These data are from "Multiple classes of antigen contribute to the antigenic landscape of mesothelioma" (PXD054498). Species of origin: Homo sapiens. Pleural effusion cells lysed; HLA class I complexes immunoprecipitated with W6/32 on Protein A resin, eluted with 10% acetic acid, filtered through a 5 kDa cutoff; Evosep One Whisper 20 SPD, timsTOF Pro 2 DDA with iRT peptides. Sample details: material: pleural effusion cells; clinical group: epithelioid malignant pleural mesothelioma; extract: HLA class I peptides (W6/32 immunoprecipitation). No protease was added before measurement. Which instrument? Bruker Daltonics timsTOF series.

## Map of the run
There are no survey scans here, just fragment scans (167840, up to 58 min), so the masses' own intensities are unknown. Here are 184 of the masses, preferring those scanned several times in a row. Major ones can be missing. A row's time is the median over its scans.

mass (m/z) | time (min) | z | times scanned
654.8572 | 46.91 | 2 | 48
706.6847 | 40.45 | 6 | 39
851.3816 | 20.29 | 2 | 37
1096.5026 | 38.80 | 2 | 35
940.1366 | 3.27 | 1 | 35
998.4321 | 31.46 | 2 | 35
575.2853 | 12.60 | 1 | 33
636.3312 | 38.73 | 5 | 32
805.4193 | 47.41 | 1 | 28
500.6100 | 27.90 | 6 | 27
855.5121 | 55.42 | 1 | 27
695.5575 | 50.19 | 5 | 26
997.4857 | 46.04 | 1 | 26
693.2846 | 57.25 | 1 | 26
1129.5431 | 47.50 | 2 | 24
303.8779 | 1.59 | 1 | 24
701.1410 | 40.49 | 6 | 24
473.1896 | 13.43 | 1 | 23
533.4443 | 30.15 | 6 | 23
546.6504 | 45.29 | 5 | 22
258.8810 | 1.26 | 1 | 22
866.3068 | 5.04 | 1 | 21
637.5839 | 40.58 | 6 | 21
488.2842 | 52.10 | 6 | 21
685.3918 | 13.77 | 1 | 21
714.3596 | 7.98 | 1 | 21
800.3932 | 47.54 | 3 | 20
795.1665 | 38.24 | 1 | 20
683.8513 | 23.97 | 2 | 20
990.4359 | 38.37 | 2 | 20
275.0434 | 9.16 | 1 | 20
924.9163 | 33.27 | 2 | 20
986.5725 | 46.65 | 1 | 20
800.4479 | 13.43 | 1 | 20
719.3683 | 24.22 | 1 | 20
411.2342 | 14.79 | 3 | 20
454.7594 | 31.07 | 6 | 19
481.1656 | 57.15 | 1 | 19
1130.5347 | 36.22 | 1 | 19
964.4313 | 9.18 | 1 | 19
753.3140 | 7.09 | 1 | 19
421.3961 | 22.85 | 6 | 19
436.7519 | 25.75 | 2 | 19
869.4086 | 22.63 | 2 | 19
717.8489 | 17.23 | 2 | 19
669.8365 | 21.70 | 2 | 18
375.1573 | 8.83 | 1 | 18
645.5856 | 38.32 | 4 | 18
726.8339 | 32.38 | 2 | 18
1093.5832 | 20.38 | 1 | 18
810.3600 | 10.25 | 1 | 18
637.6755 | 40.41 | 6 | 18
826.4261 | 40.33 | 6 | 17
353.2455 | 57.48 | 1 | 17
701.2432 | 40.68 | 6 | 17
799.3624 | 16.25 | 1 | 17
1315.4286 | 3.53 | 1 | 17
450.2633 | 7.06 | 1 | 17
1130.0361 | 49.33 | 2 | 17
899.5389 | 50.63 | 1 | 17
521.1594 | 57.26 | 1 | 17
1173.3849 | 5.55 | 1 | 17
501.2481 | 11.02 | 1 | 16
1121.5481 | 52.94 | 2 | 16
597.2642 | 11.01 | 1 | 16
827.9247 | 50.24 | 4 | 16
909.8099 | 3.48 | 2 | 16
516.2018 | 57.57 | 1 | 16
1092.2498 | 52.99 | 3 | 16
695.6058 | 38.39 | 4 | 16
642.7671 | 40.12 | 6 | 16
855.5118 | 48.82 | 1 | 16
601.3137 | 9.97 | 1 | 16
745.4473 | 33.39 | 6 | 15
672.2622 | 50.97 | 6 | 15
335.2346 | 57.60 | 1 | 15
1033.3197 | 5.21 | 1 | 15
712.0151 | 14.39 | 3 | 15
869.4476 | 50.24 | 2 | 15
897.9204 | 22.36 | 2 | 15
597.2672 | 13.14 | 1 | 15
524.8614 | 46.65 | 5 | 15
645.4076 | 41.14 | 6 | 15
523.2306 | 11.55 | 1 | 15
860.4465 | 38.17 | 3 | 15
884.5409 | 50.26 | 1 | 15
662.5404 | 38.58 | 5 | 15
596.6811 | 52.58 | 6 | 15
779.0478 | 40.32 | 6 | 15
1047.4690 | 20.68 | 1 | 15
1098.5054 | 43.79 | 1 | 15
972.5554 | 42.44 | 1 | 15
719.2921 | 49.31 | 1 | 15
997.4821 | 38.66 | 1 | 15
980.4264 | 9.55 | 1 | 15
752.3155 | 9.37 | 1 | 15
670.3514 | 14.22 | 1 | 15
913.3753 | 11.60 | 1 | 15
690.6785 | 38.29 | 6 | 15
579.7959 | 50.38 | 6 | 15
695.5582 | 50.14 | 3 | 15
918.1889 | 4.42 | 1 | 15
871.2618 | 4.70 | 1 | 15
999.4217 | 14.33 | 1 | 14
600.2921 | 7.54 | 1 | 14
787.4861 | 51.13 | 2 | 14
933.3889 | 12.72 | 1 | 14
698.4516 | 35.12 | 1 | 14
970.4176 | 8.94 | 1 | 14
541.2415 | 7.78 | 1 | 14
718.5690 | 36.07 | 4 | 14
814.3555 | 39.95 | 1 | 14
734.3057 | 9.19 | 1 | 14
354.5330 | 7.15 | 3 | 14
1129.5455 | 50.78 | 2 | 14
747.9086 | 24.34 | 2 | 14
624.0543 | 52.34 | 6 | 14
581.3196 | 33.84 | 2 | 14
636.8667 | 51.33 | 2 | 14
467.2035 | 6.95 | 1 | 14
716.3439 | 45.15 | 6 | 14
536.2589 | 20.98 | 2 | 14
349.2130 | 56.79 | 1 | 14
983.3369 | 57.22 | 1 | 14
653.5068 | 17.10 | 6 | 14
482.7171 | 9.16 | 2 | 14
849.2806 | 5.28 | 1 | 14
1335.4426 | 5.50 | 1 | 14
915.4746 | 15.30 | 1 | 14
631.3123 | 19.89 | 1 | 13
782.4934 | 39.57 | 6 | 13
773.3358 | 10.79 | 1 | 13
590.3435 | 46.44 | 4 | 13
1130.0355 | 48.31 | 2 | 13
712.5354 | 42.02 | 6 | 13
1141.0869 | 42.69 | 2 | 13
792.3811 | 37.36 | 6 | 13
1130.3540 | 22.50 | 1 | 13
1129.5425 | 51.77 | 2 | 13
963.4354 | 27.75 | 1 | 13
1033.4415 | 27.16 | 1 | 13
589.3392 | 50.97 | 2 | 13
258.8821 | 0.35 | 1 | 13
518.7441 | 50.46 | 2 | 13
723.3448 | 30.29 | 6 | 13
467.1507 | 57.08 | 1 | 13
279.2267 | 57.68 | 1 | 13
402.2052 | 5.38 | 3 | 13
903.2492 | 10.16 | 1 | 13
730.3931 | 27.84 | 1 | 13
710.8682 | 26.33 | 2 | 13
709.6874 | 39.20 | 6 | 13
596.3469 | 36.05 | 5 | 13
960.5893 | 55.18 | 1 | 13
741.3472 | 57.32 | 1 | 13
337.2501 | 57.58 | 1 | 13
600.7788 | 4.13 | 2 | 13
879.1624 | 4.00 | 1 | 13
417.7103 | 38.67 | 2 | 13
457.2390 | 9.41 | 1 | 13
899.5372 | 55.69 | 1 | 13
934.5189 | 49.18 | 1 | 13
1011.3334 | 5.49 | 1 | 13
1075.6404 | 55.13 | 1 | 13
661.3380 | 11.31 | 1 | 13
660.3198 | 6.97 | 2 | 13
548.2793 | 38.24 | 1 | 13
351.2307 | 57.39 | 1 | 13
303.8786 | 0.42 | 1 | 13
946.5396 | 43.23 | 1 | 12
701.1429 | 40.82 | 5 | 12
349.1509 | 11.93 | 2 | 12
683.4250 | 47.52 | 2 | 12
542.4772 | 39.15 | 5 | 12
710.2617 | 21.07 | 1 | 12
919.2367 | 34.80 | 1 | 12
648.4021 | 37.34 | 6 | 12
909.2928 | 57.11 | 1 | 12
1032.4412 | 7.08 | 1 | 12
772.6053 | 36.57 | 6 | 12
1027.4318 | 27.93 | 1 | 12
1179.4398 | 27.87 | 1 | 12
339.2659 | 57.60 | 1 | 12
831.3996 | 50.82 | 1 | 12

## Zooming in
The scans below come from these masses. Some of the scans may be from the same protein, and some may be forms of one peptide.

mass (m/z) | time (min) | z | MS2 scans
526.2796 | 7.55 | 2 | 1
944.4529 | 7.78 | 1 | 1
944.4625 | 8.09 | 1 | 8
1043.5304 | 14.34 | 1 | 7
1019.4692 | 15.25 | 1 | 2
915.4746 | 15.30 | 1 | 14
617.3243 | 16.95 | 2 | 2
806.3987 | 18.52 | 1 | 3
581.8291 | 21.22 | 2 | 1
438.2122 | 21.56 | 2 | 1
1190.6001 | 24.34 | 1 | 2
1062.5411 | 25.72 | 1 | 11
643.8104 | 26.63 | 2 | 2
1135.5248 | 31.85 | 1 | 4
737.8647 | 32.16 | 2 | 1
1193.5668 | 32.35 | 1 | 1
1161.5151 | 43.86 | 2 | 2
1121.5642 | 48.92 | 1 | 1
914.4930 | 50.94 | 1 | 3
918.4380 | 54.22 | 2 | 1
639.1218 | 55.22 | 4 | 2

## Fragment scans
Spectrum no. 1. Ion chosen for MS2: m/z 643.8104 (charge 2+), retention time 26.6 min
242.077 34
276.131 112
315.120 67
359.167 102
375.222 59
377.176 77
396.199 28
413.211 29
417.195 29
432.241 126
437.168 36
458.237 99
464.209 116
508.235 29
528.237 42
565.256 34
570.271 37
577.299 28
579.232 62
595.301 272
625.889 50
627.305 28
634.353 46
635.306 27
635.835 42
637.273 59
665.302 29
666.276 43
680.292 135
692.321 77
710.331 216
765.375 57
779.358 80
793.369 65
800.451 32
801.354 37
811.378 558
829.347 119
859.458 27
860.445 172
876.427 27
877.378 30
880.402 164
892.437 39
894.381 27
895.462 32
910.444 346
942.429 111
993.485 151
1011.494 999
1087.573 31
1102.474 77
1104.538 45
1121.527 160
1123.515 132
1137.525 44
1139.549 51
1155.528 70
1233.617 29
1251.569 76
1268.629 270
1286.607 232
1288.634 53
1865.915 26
Peptide: FQTVTDYGKDL, probability 0.99
What each peak is: 276.13 is b_2 | 359.17 is b_3-18 | 375.22 is y_3 | 377.18 is b_3 | 417.20 is internal-TVTD | 432.24 is y_4 | 437.17 is internal-TDYG | 458.24 is b_4-18 | 464.21 is internal-DYGK | 570.27 is y_10(2+) | 577.30 is b_5 | 595.30 is y_5 | 635.31 is p-17(2+) | 692.32 is b_6 | 710.33 is y_6 | 793.37 is y_7-18 | 811.38 is y_7 | 892.44 is y_8-18 | 894.38 is b_8-18 | 910.44 is y_8 | 993.49 is y_9-18 | 1011.49 is y_9 | 1121.53 is y_10-18 | 1137.53 is b_10-18 | 1139.55 is y_10 | 1155.53 is b_10 | 1286.61 is p

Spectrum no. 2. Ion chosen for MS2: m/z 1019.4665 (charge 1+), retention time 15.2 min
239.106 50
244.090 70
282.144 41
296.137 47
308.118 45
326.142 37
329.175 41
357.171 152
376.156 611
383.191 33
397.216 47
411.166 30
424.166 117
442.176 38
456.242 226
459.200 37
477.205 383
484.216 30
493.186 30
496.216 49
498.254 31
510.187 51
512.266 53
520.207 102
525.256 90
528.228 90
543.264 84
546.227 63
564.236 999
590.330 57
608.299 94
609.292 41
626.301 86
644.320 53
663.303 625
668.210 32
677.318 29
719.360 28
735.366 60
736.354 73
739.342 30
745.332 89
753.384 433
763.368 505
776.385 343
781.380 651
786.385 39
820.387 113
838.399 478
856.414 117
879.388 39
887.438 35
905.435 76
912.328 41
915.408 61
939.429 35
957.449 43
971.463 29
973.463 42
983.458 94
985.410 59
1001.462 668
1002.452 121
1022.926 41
Peptide: NELVSTHGY, probability 0.99
What each peak is: 244.09 is b_2 | 296.14 is internal-THG | 326.14 is internal-STH | 329.18 is a_3 | 357.17 is b_3 | 376.16 is y_3 | 456.24 is b_4 | 459.20 is y_4-18 | 477.21 is y_4 | 525.26 is b_5-18 | 543.26 is b_5 | 546.23 is y_5-18 | 564.24 is y_5 | 626.30 is b_6-18 | 644.32 is b_6 | 663.30 is y_6 | 753.38 is a_7 | 763.37 is b_7-18 | 776.39 is y_7 | 781.38 is b_7 | 820.39 is b_8-18 | 838.40 is b_8 | 905.44 is y_8 | 1001.46 is p-18 | 1002.45 is p-17

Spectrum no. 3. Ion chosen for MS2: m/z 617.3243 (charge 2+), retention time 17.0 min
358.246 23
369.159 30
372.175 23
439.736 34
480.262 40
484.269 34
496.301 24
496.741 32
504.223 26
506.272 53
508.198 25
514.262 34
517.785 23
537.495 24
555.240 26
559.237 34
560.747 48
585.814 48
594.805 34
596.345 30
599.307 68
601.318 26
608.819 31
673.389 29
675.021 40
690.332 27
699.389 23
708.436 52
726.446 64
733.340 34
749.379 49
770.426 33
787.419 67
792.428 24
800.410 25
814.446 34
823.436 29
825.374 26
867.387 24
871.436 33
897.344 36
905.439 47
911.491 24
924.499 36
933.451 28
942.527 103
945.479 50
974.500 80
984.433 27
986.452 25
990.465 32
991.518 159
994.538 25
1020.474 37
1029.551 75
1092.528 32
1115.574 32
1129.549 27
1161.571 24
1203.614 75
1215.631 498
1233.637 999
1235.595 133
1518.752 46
Peptide: EINKKISESW, probability 0.99
What each peak is: 506.27 is b_9-18(2+) | 508.20 is y_4 | 596.35 is b_5-17 | 608.82 is p-17(2+) | 708.44 is b_6-18 | 726.45 is b_6 | 749.38 is y_6 | 924.50 is b_8-18 | 942.53 is b_8 | 974.50 is y_8-17 | 991.52 is y_8 | 1029.55 is b_9 | 1233.64 is p

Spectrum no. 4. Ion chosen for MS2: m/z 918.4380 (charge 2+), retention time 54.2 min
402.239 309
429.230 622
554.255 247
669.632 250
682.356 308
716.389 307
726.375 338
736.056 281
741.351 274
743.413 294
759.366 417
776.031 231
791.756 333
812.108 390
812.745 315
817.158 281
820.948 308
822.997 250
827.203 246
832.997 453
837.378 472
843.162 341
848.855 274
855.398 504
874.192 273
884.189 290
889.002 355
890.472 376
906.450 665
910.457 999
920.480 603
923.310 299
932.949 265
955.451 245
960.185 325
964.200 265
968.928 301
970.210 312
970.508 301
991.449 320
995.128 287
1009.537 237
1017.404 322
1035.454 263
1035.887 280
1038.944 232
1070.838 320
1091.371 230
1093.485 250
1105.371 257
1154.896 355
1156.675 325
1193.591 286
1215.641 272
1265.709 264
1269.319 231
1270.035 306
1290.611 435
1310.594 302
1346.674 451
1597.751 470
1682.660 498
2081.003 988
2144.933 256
Peptide: VESLVSQYFQTVTDYG, probability 0.75
What each peak is: 429.23 is b_4 | 554.26 is y_5 | 726.38 is b_7-17 | 743.41 is b_7 | 906.45 is b_8 | 1093.49 is y_9 | 1290.61 is y_11-18 | 1597.75 is b_14

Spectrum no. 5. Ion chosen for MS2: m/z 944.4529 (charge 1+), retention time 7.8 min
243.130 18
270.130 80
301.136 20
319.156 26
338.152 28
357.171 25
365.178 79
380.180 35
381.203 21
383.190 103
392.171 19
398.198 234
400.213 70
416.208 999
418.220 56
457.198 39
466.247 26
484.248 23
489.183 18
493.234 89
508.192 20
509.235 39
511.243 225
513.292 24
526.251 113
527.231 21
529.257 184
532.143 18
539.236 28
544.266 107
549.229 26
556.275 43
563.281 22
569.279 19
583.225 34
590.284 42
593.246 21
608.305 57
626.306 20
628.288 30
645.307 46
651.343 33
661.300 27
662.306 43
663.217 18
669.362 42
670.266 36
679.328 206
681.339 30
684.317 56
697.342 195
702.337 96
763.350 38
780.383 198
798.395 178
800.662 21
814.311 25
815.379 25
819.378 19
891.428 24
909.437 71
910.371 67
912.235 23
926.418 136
Peptide: ELGTQPATQ, probability 0.90
What each peak is: 243.13 is b_2 | 319.16 is y_3 | 383.19 is b_4-18 | 398.20 is y_4-18 | 400.21 is internal-LGTQ | 416.21 is y_4 | 511.24 is b_5-18 | 526.25 is y_5-18 | 527.23 is y_5-17 | 529.26 is b_5 | 544.27 is y_5 | 608.31 is b_6-18 | 626.31 is b_6 | 628.29 is y_6-17 | 645.31 is y_6 | 679.33 is b_7-18 | 684.32 is y_7-18 | 697.34 is b_7 | 702.34 is y_7 | 780.38 is b_8-18 | 798.40 is b_8

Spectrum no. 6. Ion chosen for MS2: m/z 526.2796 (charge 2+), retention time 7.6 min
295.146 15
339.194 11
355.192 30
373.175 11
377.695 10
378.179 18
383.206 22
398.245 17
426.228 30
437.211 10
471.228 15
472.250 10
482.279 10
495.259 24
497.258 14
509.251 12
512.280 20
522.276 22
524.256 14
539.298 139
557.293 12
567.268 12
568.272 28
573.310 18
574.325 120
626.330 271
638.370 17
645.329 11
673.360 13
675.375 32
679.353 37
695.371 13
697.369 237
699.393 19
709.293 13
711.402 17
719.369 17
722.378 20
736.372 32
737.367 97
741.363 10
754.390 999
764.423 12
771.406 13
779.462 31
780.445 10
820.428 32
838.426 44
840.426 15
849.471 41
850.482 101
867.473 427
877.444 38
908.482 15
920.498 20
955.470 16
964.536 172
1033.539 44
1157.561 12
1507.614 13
Peptide: SPIGASGVAHR, probability 0.99
What each peak is: 295.15 is y_2-17 | 339.19 is internal-PIGA | 355.19 is b_4 | 377.70 is y_8(2+) | 383.21 is y_3 | 426.23 is b_5 | 482.28 is y_4 | 495.26 is b_6-18 | 522.28 is y_5-17 | 539.30 is y_5 | 626.33 is y_6 | 679.35 is y_7-18 | 697.37 is y_7 | 722.38 is b_9-18 | 736.37 is y_8-18 | 737.37 is y_8-17 | 754.39 is y_8 | 849.47 is y_9-18 | 867.47 is y_9 | 877.44 is b_10 | 964.54 is y_10

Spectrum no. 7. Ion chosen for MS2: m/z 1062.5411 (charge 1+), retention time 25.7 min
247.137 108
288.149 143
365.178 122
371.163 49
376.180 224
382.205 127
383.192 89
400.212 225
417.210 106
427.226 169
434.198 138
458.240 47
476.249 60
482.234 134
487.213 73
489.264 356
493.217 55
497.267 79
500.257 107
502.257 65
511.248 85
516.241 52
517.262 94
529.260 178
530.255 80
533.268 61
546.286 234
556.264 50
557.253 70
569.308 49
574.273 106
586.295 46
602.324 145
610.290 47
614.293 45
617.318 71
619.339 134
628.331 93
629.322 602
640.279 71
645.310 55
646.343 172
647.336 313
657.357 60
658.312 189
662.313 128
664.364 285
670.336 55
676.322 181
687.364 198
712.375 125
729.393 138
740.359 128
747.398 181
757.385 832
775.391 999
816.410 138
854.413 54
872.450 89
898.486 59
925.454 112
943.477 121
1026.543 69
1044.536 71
Peptide: FVELGTQPAT, probability 0.99
What each peak is: 247.14 is b_2 | 288.15 is y_3 | 376.18 is b_3 | 400.21 is internal-LGTQ | 489.26 is b_4 | 517.26 is y_5 | 546.29 is b_5 | 556.26 is y_6-18 | 557.25 is y_6-17 | 574.27 is y_6 | 619.34 is a_6 | 629.32 is b_6-18 | 647.34 is b_6 | 670.34 is y_7-17 | 687.36 is y_7 | 747.40 is a_7 | 757.39 is b_7-18 | 775.39 is b_7 | 816.41 is y_8 | 854.41 is b_8-18 | 872.45 is b_8 | 925.45 is b_9-18 | 943.48 is b_9 | 1044.54 is p-18

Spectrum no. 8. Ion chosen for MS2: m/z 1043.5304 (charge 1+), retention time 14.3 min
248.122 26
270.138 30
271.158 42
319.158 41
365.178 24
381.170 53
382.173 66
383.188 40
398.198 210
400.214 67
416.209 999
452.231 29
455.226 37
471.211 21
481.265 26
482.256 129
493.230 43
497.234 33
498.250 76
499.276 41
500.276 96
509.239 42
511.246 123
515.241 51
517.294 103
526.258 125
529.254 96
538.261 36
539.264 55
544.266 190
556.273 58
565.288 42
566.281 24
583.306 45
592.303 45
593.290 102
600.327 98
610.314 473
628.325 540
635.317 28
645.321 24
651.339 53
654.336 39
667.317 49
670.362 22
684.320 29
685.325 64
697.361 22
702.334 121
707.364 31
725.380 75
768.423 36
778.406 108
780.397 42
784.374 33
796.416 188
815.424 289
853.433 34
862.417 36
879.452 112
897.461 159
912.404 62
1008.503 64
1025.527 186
Against scan 5, this peptide measures about 99.08 Da heavier. The peaks in common include that scan's y_3, y_4, y_5, y_6 and y_7. Moved by the same mass: that scan's b_5 to 628.33 (b_6 here), b_6 to 725.38 (b_7 here), b_7 to 796.42 (b_8 here), b_8 to 897.46 (b_9 here).
Peptide: VELGTQPATQ, probability 0.99
What each peak is: 248.12 is y_2 | 270.14 is internal-PAT | 319.16 is y_3 | 398.20 is y_4-18 | 400.21 is internal-LGTQ | 416.21 is y_4 | 482.26 is b_5-18 | 500.28 is b_5 | 526.26 is y_5-18 | 544.27 is y_5 | 600.33 is a_6 | 610.31 is b_6-18 | 628.33 is b_6 | 645.32 is y_6 | 684.32 is y_7-18 | 685.33 is y_7-17 | 702.33 is y_7 | 707.36 is b_7-18 | 725.38 is b_7 | 768.42 is a_8 | 778.41 is b_8-18 | 796.42 is b_8 | 815.42 is y_8 | 879.45 is b_9-18 | 897.46 is b_9 | 1025.53 is p-18

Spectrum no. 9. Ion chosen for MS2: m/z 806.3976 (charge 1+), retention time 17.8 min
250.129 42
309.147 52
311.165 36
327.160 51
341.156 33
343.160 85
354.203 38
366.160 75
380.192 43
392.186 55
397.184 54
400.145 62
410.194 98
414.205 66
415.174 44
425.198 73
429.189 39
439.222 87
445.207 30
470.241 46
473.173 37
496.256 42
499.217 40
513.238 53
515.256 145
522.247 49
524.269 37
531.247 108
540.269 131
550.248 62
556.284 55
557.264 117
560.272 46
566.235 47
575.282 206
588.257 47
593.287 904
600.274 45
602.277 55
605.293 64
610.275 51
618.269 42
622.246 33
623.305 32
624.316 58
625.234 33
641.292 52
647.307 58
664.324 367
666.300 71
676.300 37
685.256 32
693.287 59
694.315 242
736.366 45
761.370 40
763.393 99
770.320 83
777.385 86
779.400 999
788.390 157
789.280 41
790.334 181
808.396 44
Peptide: AAAPAGTTF, probability 0.98
What each peak is: 311.17 is b_4 | 327.16 is internal-PAGT | 425.20 is y_4 | 439.22 is b_6 | 522.25 is b_7-18 | 540.27 is b_7 | 575.28 is y_6-18 | 593.29 is y_6 | 623.31 is b_8-18 | 664.32 is y_7 | 788.39 is p-18

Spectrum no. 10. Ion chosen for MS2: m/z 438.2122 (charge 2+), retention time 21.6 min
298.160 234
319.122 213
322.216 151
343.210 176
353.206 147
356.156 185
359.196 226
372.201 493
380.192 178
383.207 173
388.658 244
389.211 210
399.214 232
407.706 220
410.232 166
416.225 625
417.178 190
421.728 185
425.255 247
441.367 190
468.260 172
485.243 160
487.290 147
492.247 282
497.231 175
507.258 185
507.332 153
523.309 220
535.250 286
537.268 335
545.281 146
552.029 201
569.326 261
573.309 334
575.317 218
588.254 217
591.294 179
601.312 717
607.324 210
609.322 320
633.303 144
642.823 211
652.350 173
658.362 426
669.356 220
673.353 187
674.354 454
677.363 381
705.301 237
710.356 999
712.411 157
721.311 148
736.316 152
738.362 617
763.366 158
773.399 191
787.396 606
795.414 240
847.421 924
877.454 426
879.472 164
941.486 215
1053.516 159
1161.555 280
Peptide: no confident match

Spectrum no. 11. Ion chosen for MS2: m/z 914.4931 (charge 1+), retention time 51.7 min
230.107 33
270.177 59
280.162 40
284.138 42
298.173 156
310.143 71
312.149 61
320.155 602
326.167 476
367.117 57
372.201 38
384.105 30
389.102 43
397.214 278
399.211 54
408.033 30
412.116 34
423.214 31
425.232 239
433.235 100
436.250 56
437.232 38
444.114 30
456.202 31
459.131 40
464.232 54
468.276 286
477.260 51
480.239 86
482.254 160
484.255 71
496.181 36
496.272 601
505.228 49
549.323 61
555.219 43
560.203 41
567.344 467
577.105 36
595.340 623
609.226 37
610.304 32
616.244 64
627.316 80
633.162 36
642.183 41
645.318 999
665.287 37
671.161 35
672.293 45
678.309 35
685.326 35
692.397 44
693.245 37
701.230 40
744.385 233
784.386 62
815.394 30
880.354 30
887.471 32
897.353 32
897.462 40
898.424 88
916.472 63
Peptide: AVVPDIPGF, probability 0.99
What each peak is: 270.18 is b_3 | 312.15 is internal-VPD | 320.16 is y_3 | 326.17 is internal-PDI | 423.21 is internal-PDIP | 425.23 is internal-VPDI | 433.24 is y_4 | 480.24 is internal-PDIPG | 482.25 is b_5 | 567.34 is a_6 | 595.34 is b_6 | 627.32 is y_6-18 | 645.32 is y_6 | 692.40 is b_7 | 744.39 is y_7 | 897.46 is p-17

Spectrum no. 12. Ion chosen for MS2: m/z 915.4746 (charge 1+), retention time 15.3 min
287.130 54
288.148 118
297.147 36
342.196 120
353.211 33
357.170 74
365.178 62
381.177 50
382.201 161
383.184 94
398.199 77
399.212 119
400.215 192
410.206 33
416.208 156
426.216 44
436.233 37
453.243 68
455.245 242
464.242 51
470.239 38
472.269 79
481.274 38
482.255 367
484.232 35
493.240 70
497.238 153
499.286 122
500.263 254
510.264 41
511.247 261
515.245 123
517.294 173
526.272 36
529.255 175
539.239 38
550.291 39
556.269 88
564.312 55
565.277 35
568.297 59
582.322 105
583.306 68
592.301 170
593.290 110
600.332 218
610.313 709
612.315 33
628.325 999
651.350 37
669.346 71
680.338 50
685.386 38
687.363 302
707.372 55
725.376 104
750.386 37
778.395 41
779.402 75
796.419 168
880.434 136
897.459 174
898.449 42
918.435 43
Relative to scan 8, the neutral mass is about 128.06 Da lighter. Shared peaks include scan 8's b_5, b_6, b_7 and b_8. Shifted by that mass: scan 8's y_4 to 288.15 (y_3 here), y_5 to 416.21 (y_4 here), y_8 to 687.36 (y_7 here).
Peptide: VELGTQPAT, probability 0.99
What each peak is: 287.13 is internal-GTQ | 288.15 is y_3 | 297.15 is internal-QPA | 342.20 is b_3 | 398.20 is y_4-18 | 399.21 is b_4 | 400.22 is internal-LGTQ | 416.21 is y_4 | 472.27 is a_5 | 482.26 is b_5-18 | 500.26 is b_5 | 556.27 is y_6-18 | 600.33 is a_6 | 610.31 is b_6-18 | 628.33 is b_6 | 669.35 is y_7-18 | 687.36 is y_7 | 707.37 is b_7-18 | 725.38 is b_7 | 778.40 is b_8-18 | 779.40 is b_8-17 | 796.42 is b_8 | 897.46 is p-18 | 898.45 is p-17

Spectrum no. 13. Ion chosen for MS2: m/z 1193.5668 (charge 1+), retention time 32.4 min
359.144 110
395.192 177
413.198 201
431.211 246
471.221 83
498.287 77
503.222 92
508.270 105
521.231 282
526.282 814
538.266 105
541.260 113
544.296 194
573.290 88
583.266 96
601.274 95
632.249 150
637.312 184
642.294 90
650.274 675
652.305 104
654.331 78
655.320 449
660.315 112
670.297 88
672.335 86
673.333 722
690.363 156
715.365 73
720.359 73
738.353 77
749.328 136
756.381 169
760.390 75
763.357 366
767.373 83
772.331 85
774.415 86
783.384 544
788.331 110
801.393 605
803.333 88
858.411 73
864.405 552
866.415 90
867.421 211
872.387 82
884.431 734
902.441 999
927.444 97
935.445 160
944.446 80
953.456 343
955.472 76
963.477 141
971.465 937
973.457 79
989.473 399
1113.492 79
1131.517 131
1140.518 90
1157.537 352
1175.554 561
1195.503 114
Peptide: ETVTIEQTSW, probability 0.99
What each peak is: 431.21 is b_4 | 503.22 is y_4-18 | 521.23 is y_4 | 526.28 is b_5-18 | 544.30 is b_5 | 650.27 is y_5 | 655.32 is b_6-18 | 673.33 is b_6 | 763.36 is y_6 | 783.38 is b_7-18 | 801.39 is b_7 | 864.41 is y_7 | 884.43 is b_8-18 | 902.44 is b_8 | 963.48 is y_8 | 971.47 is b_9-18 | 989.47 is b_9 | 1175.55 is p-18

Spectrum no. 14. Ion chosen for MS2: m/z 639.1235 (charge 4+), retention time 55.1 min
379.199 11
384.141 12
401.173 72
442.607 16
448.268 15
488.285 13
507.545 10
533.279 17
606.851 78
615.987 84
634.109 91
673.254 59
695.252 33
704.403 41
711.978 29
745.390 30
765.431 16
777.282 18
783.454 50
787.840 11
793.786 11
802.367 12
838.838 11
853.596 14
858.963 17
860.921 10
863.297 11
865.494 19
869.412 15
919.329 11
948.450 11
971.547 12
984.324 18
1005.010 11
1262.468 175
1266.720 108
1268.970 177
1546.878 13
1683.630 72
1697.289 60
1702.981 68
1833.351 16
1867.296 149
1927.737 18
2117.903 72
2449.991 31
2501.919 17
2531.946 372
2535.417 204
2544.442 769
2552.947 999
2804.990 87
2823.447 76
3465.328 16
Peptide: no confident match

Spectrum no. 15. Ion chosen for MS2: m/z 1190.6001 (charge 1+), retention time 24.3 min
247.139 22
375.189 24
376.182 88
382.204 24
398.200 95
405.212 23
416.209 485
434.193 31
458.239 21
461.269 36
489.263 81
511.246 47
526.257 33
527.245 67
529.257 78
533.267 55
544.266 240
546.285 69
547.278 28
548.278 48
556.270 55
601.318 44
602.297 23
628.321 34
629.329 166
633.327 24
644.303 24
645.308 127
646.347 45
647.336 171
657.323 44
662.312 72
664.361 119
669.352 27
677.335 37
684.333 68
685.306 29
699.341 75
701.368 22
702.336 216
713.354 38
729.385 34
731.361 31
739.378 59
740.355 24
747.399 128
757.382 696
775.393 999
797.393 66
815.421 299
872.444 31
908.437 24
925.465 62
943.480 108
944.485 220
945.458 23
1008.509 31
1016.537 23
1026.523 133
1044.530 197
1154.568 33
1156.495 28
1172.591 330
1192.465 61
Compared with scan 7, the neutral mass is about 128.06 Da heavier. Recurring here: that scan's b_2, b_3, b_4, b_5, b_6, b_7, b_8 and b_9. Moved by the same mass: that scan's y_3 to 416.21 (y_4 here), y_5 to 645.31 (y_6 here), y_6 to 702.34 (y_7 here), y_7 to 815.42 (y_8 here).
Peptide: FVELGTQPATQ, probability 0.99
What each peak is: 247.14 is b_2 | 376.18 is b_3 | 398.20 is y_4-18 | 416.21 is y_4 | 461.27 is a_4 | 489.26 is b_4 | 526.26 is y_5-18 | 527.25 is y_5-17 | 544.27 is y_5 | 546.29 is b_5 | 629.33 is b_6-18 | 645.31 is y_6 | 647.34 is b_6 | 684.33 is y_7-18 | 685.31 is y_7-17 | 702.34 is y_7 | 747.40 is a_7 | 757.38 is b_7-18 | 775.39 is b_7 | 797.39 is y_8-18 | 815.42 is y_8 | 872.44 is b_8 | 925.47 is b_9-18 | 943.48 is b_9 | 1016.54 is a_10 | 1026.52 is b_10-18 | 1044.53 is b_10 | 1172.59 is p-18

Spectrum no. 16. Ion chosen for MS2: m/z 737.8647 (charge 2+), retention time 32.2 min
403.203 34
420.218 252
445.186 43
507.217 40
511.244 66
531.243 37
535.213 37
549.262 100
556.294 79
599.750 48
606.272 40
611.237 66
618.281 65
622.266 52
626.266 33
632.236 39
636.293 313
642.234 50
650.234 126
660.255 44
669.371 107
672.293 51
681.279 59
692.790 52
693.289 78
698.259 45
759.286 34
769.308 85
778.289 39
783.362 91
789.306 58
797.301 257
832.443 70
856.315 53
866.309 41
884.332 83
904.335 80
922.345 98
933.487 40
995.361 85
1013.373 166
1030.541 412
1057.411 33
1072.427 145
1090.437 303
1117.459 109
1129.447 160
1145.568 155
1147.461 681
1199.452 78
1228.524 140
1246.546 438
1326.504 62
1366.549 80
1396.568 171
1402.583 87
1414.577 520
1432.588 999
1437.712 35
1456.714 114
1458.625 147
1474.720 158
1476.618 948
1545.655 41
Peptide: ETVDPTYIFHPR, probability 0.90
What each peak is: 445.19 is b_4 | 556.29 is y_4 | 669.37 is y_5 | 832.44 is y_6 | 933.49 is y_7 | 1030.54 is y_8 | 1145.57 is y_9 | 1474.72 is p

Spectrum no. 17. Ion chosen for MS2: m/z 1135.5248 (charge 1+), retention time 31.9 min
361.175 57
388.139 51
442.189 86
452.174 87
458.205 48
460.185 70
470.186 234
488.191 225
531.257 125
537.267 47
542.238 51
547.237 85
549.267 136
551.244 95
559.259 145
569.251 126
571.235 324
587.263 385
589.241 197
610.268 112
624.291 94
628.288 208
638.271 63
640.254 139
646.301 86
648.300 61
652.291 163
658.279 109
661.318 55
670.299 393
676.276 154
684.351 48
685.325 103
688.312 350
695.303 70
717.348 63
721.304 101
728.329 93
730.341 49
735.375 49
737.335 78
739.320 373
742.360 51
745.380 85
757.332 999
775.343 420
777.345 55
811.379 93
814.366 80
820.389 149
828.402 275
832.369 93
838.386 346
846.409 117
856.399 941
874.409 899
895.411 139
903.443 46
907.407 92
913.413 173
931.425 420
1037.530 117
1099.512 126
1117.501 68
Peptide: VEGDSVTSVGW, probability 0.99
What each peak is: 361.18 is y_3 | 470.19 is b_5-18 | 488.19 is b_5 | 531.26 is y_5-18 | 549.27 is y_5 | 569.25 is b_6-18 | 587.26 is b_6 | 670.30 is b_7-18 | 688.31 is b_7 | 717.35 is y_7-18 | 735.38 is y_7 | 757.33 is b_8-18 | 775.34 is b_8 | 832.37 is y_8-18 | 846.41 is a_9 | 856.40 is b_9-18 | 874.41 is b_9 | 903.44 is a_10 | 907.41 is y_9 | 913.41 is b_10-18 | 931.43 is b_10 | 1117.50 is p-18

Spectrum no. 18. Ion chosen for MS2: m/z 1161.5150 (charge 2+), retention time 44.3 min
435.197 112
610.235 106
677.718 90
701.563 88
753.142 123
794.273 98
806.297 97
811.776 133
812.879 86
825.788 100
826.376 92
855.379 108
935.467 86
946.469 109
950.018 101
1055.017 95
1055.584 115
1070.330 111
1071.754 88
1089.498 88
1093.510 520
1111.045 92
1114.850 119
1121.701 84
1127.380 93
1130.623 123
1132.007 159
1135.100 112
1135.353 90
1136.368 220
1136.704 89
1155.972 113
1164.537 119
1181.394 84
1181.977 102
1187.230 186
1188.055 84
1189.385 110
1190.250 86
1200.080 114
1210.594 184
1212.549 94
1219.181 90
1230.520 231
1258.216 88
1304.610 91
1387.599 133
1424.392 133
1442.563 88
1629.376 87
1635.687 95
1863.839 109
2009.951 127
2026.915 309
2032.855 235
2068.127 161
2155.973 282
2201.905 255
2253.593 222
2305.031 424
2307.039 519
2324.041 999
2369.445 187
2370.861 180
Peptide: unassigned

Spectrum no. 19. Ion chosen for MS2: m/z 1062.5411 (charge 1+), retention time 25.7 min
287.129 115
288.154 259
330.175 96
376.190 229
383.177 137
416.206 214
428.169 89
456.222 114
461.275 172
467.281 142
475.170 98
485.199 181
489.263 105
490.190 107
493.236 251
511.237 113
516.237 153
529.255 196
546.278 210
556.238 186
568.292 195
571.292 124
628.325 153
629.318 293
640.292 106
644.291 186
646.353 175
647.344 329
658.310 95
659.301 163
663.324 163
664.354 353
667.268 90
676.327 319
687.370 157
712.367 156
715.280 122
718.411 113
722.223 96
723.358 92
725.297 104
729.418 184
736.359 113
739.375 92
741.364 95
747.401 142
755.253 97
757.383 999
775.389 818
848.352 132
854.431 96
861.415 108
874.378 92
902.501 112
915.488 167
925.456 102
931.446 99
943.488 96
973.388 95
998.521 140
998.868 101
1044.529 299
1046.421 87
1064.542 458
The same precursor as scan 7 and at about the same time. The peaks in common include scan 7's b_3, b_4, b_5, b_6, b_7, b_9, y_3 and y_7.
Peptide: FVELGTQPAT, probability 0.99
What each peak is: 287.13 is internal-GTQ | 288.15 is y_3 | 376.19 is b_3 | 416.21 is y_4 | 461.28 is a_4 | 489.26 is b_4 | 546.28 is b_5 | 629.32 is b_6-18 | 647.34 is b_6 | 687.37 is y_7 | 747.40 is a_7 | 757.38 is b_7-18 | 775.39 is b_7 | 854.43 is b_8-18 | 915.49 is y_9 | 925.46 is b_9-18 | 943.49 is b_9 | 1044.53 is p-18

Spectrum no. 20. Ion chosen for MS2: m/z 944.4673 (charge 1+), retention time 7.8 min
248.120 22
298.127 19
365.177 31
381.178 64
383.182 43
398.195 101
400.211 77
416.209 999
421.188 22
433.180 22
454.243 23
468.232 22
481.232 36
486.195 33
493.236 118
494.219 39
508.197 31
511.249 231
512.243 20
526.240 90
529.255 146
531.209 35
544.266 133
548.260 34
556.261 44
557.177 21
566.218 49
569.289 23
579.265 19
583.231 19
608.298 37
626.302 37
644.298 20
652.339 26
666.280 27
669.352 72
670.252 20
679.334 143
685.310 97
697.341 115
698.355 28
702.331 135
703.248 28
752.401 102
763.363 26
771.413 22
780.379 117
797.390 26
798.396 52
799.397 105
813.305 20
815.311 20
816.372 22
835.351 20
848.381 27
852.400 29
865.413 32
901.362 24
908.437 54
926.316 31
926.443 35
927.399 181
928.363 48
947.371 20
The same precursor as scan 5 and at about the same time. Recurring here: scan 5's b_5, b_6, b_7, b_8, y_4, y_5 and y_7.
Peptide: ELGTQPATQ, probability 0.99
What each peak is: 248.12 is y_2 | 383.18 is b_4-18 | 398.20 is y_4-18 | 400.21 is internal-LGTQ | 416.21 is y_4 | 511.25 is b_5-18 | 529.26 is b_5 | 544.27 is y_5 | 608.30 is b_6-18 | 626.30 is b_6 | 669.35 is a_7 | 679.33 is b_7-18 | 685.31 is y_7-17 | 697.34 is b_7 | 698.36 is b_7 M+1 | 702.33 is y_7 | 780.38 is b_8-18 | 798.40 is b_8 | 926.44 is p-18

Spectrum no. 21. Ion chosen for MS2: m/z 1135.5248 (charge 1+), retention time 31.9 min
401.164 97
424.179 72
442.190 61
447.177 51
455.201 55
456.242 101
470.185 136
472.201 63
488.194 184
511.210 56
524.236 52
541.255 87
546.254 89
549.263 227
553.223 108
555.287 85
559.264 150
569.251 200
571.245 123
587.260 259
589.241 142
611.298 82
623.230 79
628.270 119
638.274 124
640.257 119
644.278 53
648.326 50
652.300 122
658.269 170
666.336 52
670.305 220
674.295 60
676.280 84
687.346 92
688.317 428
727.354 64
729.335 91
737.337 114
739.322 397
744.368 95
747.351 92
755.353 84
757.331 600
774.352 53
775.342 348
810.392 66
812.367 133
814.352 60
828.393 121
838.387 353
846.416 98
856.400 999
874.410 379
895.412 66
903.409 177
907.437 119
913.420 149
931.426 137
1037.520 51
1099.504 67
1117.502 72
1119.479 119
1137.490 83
The same precursor as scan 17 and at about the same time. Recurring here: scan 17's b_5, b_6, b_7, b_8, b_9, b_10 and y_5.
Peptide: VEGDSVTSVGW, probability 0.99
What each peak is: 401.16 is b_4 | 470.19 is b_5-18 | 488.19 is b_5 | 549.26 is y_5 | 559.26 is a_6 | 569.25 is b_6-18 | 587.26 is b_6 | 648.33 is y_6 | 670.31 is b_7-18 | 688.32 is b_7 | 747.35 is a_8 | 757.33 is b_8-18 | 775.34 is b_8 | 846.42 is a_9 | 856.40 is b_9-18 | 874.41 is b_9 | 913.42 is b_10-18 | 931.43 is b_10 | 1117.50 is p-18

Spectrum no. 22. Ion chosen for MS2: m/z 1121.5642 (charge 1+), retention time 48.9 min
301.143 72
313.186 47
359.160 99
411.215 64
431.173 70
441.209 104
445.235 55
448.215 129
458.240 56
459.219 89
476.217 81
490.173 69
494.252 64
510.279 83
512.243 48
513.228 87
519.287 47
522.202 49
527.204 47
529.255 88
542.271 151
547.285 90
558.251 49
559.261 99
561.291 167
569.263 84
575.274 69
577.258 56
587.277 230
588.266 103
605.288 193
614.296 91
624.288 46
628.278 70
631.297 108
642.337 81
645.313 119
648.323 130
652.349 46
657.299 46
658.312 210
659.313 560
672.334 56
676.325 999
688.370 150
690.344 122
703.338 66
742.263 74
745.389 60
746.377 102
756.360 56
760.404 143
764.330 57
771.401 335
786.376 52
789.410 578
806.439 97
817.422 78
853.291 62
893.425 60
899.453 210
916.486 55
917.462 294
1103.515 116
Peptide: EVFTQAIQW, probability 0.99
What each peak is: 301.14 is internal-TQA | 313.19 is internal-QAI | 448.22 is internal-FTQA | 459.22 is b_4-18 | 587.28 is b_5-18 | 588.27 is b_5-17 | 605.29 is b_5 | 648.32 is a_6 | 658.31 is b_6-18 | 676.33 is b_6 | 746.38 is y_6 | 771.40 is b_7-18 | 789.41 is b_7 | 899.45 is b_8-18 | 917.46 is b_8

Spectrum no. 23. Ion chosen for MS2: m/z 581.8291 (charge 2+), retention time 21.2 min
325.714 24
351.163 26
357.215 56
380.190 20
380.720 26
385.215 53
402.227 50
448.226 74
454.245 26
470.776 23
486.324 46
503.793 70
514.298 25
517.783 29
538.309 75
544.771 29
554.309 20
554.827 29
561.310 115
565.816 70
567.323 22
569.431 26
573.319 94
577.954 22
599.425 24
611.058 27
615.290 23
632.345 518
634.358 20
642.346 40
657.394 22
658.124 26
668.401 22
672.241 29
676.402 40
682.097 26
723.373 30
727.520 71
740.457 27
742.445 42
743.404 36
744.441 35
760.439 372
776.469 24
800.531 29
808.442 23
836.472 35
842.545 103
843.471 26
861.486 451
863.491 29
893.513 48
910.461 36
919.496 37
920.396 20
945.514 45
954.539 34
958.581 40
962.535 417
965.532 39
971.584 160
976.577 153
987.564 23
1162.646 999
Peptide: SITTKAISRW, probability 0.99
What each peak is: 357.22 is internal-ISR | 380.72 is y_6(2+) | 402.23 is internal-TTKA | 448.23 is y_3 | 470.78 is b_9-18(2+) | 538.31 is y_9(2+) | 561.31 is y_4 | 573.32 is p-17(2+) | 632.35 is y_5 | 743.40 is y_6-17 | 760.44 is y_6 | 843.47 is y_7-18 | 861.49 is y_7 | 945.51 is y_8-17 | 962.54 is y_8 | 1162.65 is p

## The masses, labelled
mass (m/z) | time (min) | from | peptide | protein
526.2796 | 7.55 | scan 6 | SPIGASGVAHR | UBE4B
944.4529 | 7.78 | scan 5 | ELGTQPATQ | APOA2
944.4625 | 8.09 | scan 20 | ELGTQPATQ | APOA2
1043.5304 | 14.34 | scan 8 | VELGTQPATQ | APOA2
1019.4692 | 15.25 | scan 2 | NELVSTHGY | FZR1
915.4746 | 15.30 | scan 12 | VELGTQPAT | APOA2
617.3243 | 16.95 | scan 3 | EINKKISESW | HMGXB3
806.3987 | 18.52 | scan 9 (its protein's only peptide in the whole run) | AAAPAGTTF | RBM38 (rests on one peptide)
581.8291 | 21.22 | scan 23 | SITTKAISRW | CCT3
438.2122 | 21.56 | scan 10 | no label | -
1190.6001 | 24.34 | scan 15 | FVELGTQPATQ | APOA2
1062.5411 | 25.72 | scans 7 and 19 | FVELGTQPAT | APOA2
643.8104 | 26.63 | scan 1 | FQTVTDYGKDL | APOA2
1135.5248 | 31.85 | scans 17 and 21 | VEGDSVTSVGW | FZR1
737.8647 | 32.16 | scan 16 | ETVDPTYIFHPR | UBE4B
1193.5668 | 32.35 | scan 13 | ETVTIEQTSW | HMGXB3
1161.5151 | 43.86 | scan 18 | no label | -
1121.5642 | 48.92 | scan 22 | EVFTQAIQW | SRP72
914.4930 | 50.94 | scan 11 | AVVPDIPGF | HMGXB3
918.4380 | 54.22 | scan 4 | VESLVSQYFQTVTDYG (uncertain) | APOA2, if the peptide is right
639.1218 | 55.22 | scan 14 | no label | -

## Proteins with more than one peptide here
- Scans 1, 5, 7, 8, 12, 15, 19 and 20: 6 peptides of Apolipoprotein A-II (APOA2, P02652). These scans cover residues 38-48 and 90-100 of its 100 residues. Scan 4 may belong here too.
- Scans 2, 17 and 21: 2 peptides of Fizzy-related protein homolog (FZR1, Q9UM11). These scans cover residues 227-237 and 412-420 of its 496 residues.
- Scans 3, 11 and 13: 3 peptides of HMG domain-containing protein 3 (HMGXB3, Q12766). These scans cover residues 71-80, 113-121 and 729-738 of its 1292 residues.
- Scans 6 and 16: 2 peptides of Ubiquitin conjugation factor E4 B (UBE4B, O95155). These scans cover residues 65-75 and 704-715 of its 1302 residues.